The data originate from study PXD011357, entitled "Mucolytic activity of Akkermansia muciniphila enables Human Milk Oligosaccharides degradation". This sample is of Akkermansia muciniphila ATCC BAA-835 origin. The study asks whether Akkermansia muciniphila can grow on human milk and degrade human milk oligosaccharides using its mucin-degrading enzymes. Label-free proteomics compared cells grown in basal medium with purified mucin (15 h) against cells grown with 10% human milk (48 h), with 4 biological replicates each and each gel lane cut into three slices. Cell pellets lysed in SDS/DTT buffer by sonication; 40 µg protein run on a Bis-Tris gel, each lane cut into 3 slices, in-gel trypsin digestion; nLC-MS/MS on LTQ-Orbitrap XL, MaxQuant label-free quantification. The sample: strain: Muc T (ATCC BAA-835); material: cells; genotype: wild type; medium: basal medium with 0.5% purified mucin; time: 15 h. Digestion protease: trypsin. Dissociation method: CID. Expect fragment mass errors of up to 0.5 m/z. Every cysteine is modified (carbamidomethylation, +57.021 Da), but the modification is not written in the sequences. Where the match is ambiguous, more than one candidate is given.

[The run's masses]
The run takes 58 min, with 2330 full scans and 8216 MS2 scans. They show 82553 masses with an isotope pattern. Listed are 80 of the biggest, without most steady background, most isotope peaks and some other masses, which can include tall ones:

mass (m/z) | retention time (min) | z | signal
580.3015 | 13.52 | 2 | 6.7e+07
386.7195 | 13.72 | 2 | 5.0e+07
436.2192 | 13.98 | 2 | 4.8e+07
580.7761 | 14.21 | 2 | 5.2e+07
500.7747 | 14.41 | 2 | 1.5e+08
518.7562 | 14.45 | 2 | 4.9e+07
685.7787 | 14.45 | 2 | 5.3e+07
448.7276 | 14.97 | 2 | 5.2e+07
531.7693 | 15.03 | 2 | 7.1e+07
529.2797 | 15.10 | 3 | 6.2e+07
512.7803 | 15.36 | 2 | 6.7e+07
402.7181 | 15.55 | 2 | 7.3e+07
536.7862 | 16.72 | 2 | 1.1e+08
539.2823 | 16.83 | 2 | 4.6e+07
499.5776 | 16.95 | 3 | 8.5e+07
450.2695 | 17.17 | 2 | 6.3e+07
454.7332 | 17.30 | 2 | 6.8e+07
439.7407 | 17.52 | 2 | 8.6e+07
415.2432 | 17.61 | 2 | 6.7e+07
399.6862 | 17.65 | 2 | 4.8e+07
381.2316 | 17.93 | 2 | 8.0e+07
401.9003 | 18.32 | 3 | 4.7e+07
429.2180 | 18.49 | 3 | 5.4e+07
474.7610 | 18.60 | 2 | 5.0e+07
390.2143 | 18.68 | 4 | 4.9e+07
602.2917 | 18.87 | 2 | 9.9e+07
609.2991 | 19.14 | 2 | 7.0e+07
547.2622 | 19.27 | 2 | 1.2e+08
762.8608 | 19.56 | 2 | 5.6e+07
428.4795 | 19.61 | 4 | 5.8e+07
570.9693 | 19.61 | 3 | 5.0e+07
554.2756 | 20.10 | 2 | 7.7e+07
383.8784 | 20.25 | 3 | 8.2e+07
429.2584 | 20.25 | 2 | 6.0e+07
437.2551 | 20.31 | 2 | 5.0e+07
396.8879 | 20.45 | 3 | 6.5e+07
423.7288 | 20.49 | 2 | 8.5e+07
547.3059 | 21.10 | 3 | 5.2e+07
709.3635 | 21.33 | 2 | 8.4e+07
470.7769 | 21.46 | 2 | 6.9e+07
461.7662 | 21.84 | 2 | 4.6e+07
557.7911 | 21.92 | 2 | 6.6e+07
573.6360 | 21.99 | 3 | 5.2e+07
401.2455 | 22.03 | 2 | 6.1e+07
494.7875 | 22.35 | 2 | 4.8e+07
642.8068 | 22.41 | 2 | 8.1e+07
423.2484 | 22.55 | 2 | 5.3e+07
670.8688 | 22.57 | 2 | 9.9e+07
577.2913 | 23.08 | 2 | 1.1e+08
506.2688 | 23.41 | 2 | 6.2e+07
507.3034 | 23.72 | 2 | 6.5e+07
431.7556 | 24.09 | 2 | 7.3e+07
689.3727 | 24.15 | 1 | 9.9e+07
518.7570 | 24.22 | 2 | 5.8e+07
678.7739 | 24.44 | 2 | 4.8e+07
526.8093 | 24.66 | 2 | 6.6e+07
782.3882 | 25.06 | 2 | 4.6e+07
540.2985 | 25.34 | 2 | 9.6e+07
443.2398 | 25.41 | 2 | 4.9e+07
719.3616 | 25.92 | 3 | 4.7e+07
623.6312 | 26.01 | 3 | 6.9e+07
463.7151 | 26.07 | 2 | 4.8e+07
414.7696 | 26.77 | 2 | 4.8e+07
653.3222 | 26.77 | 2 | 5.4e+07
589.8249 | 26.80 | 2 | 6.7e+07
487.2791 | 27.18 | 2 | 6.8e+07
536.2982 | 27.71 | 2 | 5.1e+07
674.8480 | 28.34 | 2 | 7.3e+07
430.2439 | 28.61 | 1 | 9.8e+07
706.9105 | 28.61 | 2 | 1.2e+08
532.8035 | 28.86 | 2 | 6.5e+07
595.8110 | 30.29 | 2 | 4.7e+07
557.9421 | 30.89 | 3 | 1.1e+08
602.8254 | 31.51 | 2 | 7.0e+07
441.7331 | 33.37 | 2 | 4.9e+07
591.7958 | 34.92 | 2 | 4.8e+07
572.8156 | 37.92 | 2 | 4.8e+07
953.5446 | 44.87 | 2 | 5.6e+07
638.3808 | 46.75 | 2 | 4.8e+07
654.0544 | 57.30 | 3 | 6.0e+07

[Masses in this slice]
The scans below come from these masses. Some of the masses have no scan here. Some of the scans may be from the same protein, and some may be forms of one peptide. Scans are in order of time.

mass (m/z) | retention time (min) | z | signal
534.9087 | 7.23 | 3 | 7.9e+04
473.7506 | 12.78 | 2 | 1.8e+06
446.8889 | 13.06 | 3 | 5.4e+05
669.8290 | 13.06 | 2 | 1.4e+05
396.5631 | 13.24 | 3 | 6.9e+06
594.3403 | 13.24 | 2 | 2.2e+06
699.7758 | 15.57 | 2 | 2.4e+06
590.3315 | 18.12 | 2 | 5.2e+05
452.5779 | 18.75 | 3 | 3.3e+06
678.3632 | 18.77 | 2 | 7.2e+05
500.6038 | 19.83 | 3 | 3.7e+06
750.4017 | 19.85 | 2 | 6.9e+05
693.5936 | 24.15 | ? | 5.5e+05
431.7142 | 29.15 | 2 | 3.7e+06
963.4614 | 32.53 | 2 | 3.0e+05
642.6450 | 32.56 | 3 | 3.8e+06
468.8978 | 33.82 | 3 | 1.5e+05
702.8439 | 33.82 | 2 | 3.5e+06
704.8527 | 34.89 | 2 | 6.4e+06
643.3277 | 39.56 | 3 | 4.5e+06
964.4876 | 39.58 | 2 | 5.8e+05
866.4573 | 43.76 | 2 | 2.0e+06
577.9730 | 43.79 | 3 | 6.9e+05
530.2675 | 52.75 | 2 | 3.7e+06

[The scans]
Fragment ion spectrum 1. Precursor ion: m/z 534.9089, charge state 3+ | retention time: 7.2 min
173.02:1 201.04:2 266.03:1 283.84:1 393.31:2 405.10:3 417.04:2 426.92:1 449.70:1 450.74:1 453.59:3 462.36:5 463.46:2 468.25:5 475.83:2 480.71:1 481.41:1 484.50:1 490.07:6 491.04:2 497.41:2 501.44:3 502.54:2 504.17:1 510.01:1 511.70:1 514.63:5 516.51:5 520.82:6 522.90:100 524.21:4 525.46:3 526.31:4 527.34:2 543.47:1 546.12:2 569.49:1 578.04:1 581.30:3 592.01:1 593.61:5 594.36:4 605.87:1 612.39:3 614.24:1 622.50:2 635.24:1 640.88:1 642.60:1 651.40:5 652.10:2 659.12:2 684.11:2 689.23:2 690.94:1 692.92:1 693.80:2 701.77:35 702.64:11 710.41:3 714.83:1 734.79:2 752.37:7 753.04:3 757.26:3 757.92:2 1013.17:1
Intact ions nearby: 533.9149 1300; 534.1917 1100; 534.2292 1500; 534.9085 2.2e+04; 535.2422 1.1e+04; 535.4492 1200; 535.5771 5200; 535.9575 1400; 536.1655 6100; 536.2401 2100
Peptide call: VTTDGNDDNPRENR
Probability: 99%
Source protein: Helicase domain protein (Amuc_1519, B2ULF3)
Labelled peaks:
417.04	b_4
651.40	y_11++
701.77	y_12++
752.37	y_13++

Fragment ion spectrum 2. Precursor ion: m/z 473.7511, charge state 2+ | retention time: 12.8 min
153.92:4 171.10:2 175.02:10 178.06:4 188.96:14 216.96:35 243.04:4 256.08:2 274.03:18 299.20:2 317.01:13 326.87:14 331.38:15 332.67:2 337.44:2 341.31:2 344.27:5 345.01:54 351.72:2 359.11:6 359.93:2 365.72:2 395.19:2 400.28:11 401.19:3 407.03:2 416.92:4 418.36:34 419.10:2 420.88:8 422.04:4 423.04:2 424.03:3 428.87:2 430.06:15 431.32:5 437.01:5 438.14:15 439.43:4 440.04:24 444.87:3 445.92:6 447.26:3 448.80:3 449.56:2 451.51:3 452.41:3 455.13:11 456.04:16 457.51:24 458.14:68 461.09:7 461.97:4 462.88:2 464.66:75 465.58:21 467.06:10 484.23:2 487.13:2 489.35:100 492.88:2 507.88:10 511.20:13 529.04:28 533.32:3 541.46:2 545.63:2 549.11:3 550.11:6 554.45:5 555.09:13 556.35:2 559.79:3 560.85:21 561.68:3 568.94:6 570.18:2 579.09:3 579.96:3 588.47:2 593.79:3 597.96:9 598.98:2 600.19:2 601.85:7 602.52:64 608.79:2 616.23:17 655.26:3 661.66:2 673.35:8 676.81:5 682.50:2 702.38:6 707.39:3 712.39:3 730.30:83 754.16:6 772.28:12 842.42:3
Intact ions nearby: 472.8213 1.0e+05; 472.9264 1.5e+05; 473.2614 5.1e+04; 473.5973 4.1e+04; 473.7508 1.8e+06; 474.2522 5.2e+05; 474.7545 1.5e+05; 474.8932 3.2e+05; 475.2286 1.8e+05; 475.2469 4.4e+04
Peptide call: SEGAIASGVR
Probability: 99%
Source protein: Alanine--tRNA ligase (alaS, B2UKT4)
Labelled peaks:
175.02	y_1
188.96	a_2
216.96	b_2
274.03	b_3 or y_2
317.01	a_4
326.87	b_4-H2O
331.38	y_3
345.01	b_4
418.36	y_4
430.06	y_9++ or a_5
440.04	b_5-H2O
458.14	b_5
464.66	p-H2O++
489.35	y_5
511.20	b_6-H2O
529.04	b_6
602.52	y_6
616.23	b_7
712.39	y_8-H2O
730.30	y_8
772.28	b_9

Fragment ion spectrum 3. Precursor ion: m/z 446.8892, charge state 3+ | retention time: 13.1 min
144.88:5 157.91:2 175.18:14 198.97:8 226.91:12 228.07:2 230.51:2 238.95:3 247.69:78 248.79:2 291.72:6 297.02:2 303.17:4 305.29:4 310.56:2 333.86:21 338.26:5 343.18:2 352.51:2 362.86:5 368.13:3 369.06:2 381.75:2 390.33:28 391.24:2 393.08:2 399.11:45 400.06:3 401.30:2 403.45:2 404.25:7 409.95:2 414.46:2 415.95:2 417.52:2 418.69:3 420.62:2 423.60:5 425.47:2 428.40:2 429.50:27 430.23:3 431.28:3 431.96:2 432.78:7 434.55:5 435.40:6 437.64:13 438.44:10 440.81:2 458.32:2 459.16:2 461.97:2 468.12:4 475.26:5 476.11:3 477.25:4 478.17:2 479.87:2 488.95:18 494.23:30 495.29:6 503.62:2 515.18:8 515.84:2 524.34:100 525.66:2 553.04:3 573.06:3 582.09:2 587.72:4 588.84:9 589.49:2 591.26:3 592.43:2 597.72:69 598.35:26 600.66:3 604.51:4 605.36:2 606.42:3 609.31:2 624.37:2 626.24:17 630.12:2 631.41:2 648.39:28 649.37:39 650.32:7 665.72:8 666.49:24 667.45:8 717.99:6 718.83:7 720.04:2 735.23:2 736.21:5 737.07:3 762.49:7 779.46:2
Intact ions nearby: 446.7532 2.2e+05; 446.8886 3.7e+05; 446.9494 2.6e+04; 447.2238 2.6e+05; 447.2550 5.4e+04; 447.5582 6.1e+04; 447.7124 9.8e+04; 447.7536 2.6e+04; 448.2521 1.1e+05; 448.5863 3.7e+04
Peptide call: SGFADKEEAGTVK
Probability: 99%
Source protein: Serine/threonine protein kinase (Amuc_0078, B2ULD4)
Labelled peaks:
399.11	y_11+++
404.25	y_4
475.26	y_5
488.95	y_9++
524.34	y_10++
597.72	y_11++
606.42	b_6
626.24	y_12++

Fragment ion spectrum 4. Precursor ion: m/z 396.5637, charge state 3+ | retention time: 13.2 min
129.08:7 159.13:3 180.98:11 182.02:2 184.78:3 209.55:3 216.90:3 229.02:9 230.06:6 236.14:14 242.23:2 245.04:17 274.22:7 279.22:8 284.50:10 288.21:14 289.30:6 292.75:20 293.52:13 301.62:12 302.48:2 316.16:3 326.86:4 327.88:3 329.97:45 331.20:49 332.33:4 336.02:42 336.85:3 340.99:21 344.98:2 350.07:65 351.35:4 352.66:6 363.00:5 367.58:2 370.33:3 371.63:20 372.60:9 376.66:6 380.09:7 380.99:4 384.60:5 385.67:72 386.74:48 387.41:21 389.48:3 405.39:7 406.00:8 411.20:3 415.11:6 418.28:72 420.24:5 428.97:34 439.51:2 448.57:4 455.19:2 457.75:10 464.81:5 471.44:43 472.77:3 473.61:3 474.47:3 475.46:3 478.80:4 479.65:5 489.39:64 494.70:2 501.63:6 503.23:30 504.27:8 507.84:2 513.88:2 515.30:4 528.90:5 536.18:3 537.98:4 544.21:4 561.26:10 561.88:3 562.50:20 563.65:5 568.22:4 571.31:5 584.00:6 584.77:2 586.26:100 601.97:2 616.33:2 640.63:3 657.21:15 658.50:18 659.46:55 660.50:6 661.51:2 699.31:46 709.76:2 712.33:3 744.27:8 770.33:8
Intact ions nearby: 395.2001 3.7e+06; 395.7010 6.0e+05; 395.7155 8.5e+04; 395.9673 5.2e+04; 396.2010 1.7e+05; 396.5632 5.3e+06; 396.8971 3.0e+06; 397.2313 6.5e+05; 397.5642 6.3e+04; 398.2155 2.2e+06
Compared with scan 2, the neutral mass is about 241.18 Da heavier. Recurring here: scan 2's y_3, y_4 and y_5. Moved by the same mass: scan 2's b_4 to 586.26 (b_6 here), b_5 to 699.31 (b_7 here), b_6 to 770.33 (b_8 here).
Peptide call: IKSEGAIASGVR
Probability: 99%
Source protein: Alanine--tRNA ligase (alaS, B2UKT4)
Labelled peaks:
242.23	b_2
245.04	y_5++
274.22	y_2
292.75	y_6-H2O++
301.62	y_6++
331.20	y_3
350.07	b_7++
385.67	b_8++
418.28	y_4
457.75	b_10++
489.39	y_5
515.30	b_5
586.26	b_6
699.31	b_7
770.33	b_8

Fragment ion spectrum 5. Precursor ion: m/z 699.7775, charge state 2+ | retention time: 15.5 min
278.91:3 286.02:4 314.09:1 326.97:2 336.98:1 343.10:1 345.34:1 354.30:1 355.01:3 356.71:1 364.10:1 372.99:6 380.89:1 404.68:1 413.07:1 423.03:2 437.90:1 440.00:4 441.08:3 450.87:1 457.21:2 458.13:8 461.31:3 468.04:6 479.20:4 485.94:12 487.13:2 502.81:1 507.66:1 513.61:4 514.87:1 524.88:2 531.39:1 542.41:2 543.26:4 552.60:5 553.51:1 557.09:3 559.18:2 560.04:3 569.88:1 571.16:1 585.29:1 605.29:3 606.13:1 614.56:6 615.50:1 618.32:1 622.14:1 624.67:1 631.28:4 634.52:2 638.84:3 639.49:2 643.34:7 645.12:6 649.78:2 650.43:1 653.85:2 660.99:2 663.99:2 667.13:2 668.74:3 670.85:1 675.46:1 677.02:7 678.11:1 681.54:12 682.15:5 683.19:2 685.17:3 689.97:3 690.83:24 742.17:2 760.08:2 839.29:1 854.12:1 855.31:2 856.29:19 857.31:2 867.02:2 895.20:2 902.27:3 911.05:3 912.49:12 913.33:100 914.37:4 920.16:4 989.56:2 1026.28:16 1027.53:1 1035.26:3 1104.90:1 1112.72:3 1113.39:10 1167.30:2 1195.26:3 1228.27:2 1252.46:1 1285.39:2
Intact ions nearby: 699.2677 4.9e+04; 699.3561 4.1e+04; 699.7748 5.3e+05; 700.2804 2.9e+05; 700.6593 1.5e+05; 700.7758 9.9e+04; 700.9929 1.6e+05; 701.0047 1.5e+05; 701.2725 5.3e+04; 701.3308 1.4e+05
Peptide call: YMDEDNDFHGR
Probability: 90%
Source protein: Helicase domain protein (Amuc_1519, B2ULF3)
Labelled peaks:
631.28	y_5
690.83	p-H2O++
855.31	a_7

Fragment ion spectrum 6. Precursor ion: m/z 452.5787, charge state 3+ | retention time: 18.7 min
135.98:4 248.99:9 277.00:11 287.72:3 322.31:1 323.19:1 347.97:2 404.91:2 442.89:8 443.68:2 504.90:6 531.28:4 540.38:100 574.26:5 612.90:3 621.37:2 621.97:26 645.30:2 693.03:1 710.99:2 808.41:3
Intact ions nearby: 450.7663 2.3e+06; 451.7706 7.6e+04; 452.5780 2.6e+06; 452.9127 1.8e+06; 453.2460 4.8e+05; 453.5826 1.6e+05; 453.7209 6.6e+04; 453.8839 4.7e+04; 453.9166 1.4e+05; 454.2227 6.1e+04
Peptide call: LYATVYAPDKSK
Probability: 99%
Source protein: Alanine--tRNA ligase (alaS, B2UKT4)
Labelled peaks:
135.98	imm. Y
248.99	a_2
277.00	b_2
287.72	y_5++
504.90	y_9++
540.38	y_10++
574.26	y_5
612.90	y_11-H2O++
621.97	y_11++
645.30	y_6
808.41	y_7

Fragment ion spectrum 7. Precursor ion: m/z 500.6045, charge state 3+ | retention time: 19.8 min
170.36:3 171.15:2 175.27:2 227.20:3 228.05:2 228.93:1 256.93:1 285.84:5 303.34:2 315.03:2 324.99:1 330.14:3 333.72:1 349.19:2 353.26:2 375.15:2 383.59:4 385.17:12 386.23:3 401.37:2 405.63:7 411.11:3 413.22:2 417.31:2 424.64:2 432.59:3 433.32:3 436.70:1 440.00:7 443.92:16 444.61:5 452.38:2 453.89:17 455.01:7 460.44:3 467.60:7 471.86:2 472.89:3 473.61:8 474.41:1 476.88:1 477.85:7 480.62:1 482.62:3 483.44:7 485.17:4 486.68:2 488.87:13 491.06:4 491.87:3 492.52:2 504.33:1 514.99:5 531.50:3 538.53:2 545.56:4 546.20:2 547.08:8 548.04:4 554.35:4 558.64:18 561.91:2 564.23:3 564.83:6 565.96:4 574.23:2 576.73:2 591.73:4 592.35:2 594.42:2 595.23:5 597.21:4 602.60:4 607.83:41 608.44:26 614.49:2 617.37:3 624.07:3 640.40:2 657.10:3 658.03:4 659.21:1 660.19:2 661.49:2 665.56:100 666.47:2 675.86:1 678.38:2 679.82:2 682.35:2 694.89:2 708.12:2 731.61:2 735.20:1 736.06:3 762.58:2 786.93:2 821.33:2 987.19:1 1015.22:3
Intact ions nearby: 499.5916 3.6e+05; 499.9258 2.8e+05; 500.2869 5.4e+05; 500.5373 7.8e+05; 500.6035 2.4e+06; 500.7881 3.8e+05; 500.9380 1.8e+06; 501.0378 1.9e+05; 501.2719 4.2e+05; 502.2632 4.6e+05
Peptide call: GLDPDVHIVHGNVK
Probability: 90%
Source protein: Alanine--tRNA ligase (alaS, B2UKT4)
Labelled peaks:
443.92	y_12+++ or y_8-NH3++
554.35	y_5
597.21	b_6
607.83	y_11++
665.56	y_12++

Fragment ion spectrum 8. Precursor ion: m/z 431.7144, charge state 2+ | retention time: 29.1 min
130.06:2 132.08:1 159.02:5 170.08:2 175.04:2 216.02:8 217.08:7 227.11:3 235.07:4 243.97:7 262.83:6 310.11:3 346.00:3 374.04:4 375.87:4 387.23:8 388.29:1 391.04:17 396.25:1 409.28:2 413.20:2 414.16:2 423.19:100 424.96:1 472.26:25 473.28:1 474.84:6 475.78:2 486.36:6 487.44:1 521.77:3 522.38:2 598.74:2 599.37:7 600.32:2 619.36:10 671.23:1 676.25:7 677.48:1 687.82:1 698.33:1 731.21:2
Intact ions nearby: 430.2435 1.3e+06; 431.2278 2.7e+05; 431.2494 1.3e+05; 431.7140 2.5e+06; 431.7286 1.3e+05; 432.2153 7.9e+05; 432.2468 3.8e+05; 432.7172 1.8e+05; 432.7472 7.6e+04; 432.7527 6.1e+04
Peptide call: WGFPAER
Probability: 70%
Competing matches: other 30%
Source protein: Alanine--tRNA ligase (alaS, B2UKT4), if the peptide is right
Labelled peaks:
216.02	a_2
243.97	b_2
310.11	y_5++
391.04	b_3
472.26	y_4
473.28	y_4 13C
619.36	y_5
676.25	y_6

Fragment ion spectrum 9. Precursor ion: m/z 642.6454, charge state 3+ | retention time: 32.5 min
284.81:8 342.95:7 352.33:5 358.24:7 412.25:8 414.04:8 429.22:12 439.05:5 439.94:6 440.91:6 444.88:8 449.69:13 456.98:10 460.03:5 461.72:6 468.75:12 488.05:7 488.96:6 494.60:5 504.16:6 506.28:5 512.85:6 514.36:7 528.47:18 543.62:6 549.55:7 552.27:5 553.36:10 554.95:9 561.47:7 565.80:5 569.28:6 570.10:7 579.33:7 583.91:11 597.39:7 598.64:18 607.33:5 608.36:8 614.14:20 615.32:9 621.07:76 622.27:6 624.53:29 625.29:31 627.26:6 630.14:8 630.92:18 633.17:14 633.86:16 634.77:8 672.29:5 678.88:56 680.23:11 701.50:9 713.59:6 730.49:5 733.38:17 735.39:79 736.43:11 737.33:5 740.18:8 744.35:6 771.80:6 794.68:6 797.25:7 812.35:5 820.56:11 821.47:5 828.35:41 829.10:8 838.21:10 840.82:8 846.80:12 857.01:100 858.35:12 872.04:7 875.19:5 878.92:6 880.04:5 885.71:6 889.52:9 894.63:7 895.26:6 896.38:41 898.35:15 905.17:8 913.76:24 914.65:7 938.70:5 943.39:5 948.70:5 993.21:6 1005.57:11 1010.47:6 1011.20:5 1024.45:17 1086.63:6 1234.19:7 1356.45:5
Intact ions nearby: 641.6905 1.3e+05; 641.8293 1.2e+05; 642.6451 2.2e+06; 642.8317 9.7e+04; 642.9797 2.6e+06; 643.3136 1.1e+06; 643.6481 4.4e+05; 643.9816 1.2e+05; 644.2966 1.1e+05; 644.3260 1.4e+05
Peptide call: VNGWIEESLPVHCTER
Probability: 99%
Source protein: Alanine--tRNA ligase (alaS, B2UKT4)
Labelled peaks:
429.22	a_4
552.27	b_5-H2O
553.36	b_5-NH3
614.14	y_10++
678.88	y_11++
735.39	y_12++
828.35	b_7 or y_13++
857.01	y_14++
898.35	y_7
905.17	y_15-H2O++
913.76	y_15++

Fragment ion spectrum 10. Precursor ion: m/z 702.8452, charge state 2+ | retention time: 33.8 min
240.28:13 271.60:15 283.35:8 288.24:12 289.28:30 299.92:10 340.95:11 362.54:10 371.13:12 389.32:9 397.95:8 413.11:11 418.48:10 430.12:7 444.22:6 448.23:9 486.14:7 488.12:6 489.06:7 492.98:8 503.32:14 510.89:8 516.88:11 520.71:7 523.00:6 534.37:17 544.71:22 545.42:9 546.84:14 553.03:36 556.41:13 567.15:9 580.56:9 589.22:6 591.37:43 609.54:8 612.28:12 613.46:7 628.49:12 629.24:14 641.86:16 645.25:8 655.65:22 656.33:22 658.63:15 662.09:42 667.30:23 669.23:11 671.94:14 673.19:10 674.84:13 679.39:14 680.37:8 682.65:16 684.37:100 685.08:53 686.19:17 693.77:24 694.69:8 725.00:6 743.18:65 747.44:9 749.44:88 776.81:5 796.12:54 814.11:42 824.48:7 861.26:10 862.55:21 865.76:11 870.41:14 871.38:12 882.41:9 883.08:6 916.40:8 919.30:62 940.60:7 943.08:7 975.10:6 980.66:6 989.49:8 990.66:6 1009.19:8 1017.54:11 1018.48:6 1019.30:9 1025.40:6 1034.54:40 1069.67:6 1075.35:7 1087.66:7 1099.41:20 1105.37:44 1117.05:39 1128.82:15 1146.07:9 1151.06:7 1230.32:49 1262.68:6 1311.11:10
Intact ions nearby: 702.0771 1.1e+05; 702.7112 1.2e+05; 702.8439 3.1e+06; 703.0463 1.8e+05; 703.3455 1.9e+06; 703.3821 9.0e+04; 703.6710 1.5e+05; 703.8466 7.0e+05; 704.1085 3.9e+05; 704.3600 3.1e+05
Peptide call: DAIADGLSAGDMIR
Probability: 99%
Source protein: Alanine--tRNA ligase (alaS, B2UKT4)
Labelled peaks:
288.24	y_2
299.92	b_3
371.13	b_4
486.14	b_5
534.37	y_4
553.03	y_11++
591.37	y_5
656.33	b_7
662.09	y_6
693.77	p-H2O++
743.18	b_8
749.44	y_7
814.11	b_9
919.30	y_9
1034.54	y_10
1099.41	b_12-H2O
1105.37	y_11
1230.32	b_13

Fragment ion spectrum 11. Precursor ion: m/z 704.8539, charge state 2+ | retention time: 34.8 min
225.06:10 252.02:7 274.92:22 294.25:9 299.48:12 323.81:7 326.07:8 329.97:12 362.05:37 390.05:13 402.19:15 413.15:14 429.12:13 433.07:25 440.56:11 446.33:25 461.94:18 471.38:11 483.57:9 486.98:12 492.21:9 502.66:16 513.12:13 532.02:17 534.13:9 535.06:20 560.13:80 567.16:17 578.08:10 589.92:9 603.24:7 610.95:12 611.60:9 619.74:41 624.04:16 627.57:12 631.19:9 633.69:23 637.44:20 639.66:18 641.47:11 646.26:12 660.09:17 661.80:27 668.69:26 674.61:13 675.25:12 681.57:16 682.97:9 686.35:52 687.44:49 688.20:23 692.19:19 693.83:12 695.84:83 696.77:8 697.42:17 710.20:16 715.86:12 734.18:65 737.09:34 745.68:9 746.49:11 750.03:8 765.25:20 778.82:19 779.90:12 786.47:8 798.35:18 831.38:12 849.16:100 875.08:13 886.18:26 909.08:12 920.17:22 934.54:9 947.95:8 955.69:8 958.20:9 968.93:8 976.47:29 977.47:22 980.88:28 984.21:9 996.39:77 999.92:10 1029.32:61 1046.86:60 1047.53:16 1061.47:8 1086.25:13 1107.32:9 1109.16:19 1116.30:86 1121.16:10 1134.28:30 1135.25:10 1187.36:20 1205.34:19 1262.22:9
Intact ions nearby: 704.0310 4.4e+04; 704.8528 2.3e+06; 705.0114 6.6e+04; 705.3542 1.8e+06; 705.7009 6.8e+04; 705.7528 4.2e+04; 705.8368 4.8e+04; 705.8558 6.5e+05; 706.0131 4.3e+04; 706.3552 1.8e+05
Peptide call: GLELFDAETASAGK
Probability: 99%
Source protein: Alanine--tRNA ligase (alaS, B2UKT4)
Labelled peaks:
274.92	y_3
362.05	y_4
413.15	b_4
433.07	y_5
534.13	y_6
560.13	b_5
619.74	y_12++
675.25	b_6
695.84	p-H2O++
734.18	y_8
849.16	y_9
958.20	b_9-H2O
976.47	b_9
977.47	b_9 13C
996.39	y_10
1029.32	b_10-H2O
1047.53	b_10
1116.30	b_11-H2O
1134.28	b_11
1135.25	b_11 13C
1187.36	b_12-H2O
1205.34	b_12

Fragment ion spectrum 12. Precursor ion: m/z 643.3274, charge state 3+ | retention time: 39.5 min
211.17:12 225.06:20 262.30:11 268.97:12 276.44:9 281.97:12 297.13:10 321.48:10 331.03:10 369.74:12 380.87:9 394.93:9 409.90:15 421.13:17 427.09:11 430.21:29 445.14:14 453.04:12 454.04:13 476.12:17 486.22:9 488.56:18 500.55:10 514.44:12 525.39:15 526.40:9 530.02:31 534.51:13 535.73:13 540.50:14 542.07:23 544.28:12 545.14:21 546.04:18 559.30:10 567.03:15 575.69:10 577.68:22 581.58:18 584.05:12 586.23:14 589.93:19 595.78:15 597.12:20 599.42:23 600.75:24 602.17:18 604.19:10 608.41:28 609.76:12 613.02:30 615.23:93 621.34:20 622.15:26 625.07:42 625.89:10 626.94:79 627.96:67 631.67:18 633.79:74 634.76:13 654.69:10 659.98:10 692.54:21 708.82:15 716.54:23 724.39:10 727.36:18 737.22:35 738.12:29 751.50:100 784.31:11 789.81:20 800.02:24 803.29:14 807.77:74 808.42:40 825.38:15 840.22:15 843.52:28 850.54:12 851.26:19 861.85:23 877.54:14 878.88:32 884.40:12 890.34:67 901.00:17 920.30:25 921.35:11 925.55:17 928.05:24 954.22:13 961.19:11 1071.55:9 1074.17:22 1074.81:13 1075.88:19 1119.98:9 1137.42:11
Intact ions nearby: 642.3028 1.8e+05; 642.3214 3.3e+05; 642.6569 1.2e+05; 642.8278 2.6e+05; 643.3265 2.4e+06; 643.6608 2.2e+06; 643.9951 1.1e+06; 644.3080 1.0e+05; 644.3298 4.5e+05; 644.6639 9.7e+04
Peptide call: GNAAIAQFFGDKYGDVVR
Probability: 99%
Source protein: Alanine--tRNA ligase (alaS, B2UKT4)
Labelled peaks:
225.06	b_3-H2O
427.09	b_5
545.14	y_5
692.54	b_13++
751.50	y_13++
807.77	y_14++
843.52	y_15++
877.54	b_17++
878.88	y_16++

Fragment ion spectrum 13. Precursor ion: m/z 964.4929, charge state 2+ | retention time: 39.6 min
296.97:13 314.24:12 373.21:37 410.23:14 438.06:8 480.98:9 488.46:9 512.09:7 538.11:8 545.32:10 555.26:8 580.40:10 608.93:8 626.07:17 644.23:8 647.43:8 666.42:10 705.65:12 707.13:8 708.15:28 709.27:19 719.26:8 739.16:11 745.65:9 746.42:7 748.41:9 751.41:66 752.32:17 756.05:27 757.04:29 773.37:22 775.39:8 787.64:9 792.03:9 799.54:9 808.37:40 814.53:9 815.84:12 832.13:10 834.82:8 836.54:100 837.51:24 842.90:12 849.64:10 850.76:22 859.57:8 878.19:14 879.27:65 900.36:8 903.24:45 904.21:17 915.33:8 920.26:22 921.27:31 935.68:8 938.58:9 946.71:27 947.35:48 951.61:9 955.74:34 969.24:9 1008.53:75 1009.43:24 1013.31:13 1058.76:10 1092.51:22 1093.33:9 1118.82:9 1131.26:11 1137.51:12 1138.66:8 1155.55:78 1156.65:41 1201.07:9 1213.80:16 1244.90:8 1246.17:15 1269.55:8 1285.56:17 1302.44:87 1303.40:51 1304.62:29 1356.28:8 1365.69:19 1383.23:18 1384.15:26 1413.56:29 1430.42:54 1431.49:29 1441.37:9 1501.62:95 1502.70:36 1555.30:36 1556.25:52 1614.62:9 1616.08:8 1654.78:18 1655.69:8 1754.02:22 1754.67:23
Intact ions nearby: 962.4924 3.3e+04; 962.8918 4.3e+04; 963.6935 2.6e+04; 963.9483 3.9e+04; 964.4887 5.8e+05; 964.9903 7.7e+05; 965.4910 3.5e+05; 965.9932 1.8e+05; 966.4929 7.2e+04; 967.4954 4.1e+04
Same neutral mass as scan 12, at another charge and at about the same time. Recurring here: scan 12's y_5, y_13++ and y_16++.
Peptide call: GNAAIAQFFGDKYGDVVR
Probability: 99%
Source protein: Alanine--tRNA ligase (alaS, B2UKT4)
Labelled peaks:
296.97	b_4-NH3
314.24	b_4
373.21	y_3
410.23	b_5-NH3
480.98	b_6-NH3
545.32	y_5
626.07	b_7
708.15	y_6
751.41	y_13++
773.37	b_8
808.37	y_14++
836.54	y_7
837.51	y_7 13C
879.27	y_16++
920.26	b_9
935.68	y_17++
951.61	y_8
955.74	p-H2O++
1008.53	y_9
1009.43	y_9 13C
1092.51	b_11
1093.33	b_11 13C
1137.51	y_10-H2O
1138.66	y_10-H2O 13C
1155.55	y_10
1156.65	y_10 13C
1285.56	y_11-NH3
1302.44	y_11
1303.40	y_11 13C
1365.69	b_13-H2O
1413.56	y_12-NH3
1430.42	y_12
1431.49	y_12 13C
1501.62	y_13
1502.70	y_13 13C
1614.62	y_14
1654.78	b_16
1655.69	b_16 13C

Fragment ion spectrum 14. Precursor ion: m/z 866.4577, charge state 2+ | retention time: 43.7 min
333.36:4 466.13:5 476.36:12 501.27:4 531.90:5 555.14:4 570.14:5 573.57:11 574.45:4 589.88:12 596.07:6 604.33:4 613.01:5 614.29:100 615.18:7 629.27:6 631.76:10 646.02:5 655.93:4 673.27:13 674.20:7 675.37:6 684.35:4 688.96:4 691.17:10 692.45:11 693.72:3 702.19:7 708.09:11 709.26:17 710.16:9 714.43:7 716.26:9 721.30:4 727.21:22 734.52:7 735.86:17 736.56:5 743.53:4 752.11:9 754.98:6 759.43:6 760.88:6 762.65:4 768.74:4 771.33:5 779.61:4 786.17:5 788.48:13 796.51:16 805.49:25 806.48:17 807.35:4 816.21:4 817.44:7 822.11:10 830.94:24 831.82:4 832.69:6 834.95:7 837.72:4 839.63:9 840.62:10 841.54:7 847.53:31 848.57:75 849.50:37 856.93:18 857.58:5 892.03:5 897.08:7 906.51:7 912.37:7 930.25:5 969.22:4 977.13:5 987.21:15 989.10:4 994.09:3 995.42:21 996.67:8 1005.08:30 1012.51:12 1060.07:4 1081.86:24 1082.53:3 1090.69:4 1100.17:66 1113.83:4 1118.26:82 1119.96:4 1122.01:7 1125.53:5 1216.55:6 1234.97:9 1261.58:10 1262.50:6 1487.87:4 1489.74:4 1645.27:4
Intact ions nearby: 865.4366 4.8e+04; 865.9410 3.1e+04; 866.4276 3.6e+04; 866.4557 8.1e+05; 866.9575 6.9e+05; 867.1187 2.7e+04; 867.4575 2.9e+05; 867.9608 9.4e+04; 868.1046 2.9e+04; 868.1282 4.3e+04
Peptide call: TLSFSIADGILPGNNGR
Probability: 99%
Source protein: Alanine--tRNA ligase (alaS, B2UKT4)
Labelled peaks:
589.88	y_12-H2O++
596.07	y_6-H2O
614.29	y_6
615.18	y_6 13C
692.45	a_7
702.19	b_7-H2O
709.26	y_7-H2O
710.16	y_7-H2O 13C
716.26	y_14++
727.21	y_7
759.43	y_15++
987.21	b_10-H2O
995.42	y_10-NH3
1005.08	b_10
1012.51	y_10
1118.26	b_11

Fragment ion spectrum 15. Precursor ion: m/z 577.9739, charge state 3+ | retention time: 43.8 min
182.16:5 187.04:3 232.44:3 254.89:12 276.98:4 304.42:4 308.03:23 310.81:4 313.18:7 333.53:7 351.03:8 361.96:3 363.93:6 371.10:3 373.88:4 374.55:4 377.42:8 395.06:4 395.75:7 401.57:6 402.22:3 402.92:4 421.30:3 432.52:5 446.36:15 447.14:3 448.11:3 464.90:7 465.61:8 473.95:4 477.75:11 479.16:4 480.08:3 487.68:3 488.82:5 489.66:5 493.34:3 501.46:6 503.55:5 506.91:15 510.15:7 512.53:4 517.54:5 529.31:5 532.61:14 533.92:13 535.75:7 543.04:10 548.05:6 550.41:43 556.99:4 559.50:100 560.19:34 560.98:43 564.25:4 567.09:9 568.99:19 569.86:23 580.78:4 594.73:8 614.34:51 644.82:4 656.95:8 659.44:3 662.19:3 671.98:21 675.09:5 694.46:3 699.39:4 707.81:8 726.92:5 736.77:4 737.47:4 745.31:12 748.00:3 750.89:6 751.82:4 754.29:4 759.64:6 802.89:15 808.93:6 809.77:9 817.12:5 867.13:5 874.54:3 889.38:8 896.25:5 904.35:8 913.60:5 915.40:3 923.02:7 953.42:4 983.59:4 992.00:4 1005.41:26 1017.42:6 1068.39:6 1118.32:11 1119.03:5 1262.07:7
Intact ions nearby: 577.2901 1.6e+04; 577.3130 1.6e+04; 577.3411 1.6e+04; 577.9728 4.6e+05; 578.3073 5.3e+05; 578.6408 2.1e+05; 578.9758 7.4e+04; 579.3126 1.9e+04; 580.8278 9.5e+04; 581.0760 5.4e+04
Same neutral mass as scan 14, at another charge and at about the same time. The peaks in common include scan 14's b_10, b_11 and y_6.
Peptide call: TLSFSIADGILPGNNGR
Probability: 90%
Source protein: Alanine--tRNA ligase (alaS, B2UKT4)
Labelled peaks:
187.04	a_2
308.03	y_6++
506.91	y_10++
559.50	b_11++
614.34	y_6
1005.41	b_10
1118.32	b_11

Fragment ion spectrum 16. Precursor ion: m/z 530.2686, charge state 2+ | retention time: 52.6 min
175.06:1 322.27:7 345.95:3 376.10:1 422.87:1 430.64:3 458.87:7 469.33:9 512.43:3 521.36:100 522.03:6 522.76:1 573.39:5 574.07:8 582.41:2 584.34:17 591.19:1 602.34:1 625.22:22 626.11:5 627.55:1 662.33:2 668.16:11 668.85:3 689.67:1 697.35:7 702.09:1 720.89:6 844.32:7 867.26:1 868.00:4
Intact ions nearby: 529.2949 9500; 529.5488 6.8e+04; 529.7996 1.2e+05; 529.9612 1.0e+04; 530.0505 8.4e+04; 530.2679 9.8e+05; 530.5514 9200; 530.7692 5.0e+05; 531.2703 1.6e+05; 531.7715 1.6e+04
Peptide call: QSFLDFFR
Probability: 99%
Source protein: Alanine--tRNA ligase (alaS, B2UKT4)
Labelled peaks:
322.27	y_2
469.33	y_3
521.36	p-H2O++
573.39	b_5-H2O
584.34	y_4
697.35	y_5
844.32	y_6

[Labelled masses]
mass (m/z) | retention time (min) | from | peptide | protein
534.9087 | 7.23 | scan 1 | VTTDGNDDNPRENR | Helicase domain protein (B2ULF3)
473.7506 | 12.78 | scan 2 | SEGAIASGVR | alaS
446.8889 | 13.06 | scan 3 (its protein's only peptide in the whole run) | SGFADKEEAGTVK | Serine/threonine protein kinase (B2ULD4) (rests on one peptide)
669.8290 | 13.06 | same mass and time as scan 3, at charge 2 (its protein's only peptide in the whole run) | SGFADKEEAGTVK | Serine/threonine protein kinase (B2ULD4) (rests on one peptide)
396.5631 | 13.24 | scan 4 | IKSEGAIASGVR | alaS
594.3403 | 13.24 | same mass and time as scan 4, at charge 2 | IKSEGAIASGVR | alaS
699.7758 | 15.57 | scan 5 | YMDEDNDFHGR | Helicase domain protein (B2ULF3)
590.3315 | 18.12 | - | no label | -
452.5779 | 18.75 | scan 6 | LYATVYAPDKSK | alaS
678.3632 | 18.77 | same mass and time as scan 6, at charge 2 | LYATVYAPDKSK | alaS
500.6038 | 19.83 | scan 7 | GLDPDVHIVHGNVK | alaS
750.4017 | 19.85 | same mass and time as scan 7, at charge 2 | GLDPDVHIVHGNVK | alaS
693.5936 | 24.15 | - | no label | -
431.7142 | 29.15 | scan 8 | WGFPAER (uncertain) | alaS, if the peptide is right
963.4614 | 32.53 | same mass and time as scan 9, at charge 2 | VNGWIEESLPVHCTER | alaS
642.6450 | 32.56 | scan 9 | VNGWIEESLPVHCTER | alaS
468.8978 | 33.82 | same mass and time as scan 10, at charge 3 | DAIADGLSAGDMIR | alaS
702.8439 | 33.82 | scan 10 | DAIADGLSAGDMIR | alaS
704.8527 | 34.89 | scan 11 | GLELFDAETASAGK | alaS
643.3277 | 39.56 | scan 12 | GNAAIAQFFGDKYGDVVR | alaS
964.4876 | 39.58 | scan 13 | GNAAIAQFFGDKYGDVVR | alaS
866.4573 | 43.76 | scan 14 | TLSFSIADGILPGNNGR | alaS
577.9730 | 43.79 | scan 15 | TLSFSIADGILPGNNGR | alaS
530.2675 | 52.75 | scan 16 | QSFLDFFR | alaS

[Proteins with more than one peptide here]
- Scans 1 and 5: 2 peptides of Helicase domain protein (Amuc_1519, B2ULF3). These scans cover residues 367-380 and 551-561 of its 1078 residues.
- Scans 2, 4, 6, 7, 9, 10, 11, 12, 13, 14, 15 and 16: 10 peptides of Alanine--tRNA ligase (alaS, B2UKT4). These scans cover residues 9-16, 126-137, 159-172, 322-338, 406-419, 637-652, 659-676, 711-722 and 889-902 of its 942 residues. Scan 8 may belong here too.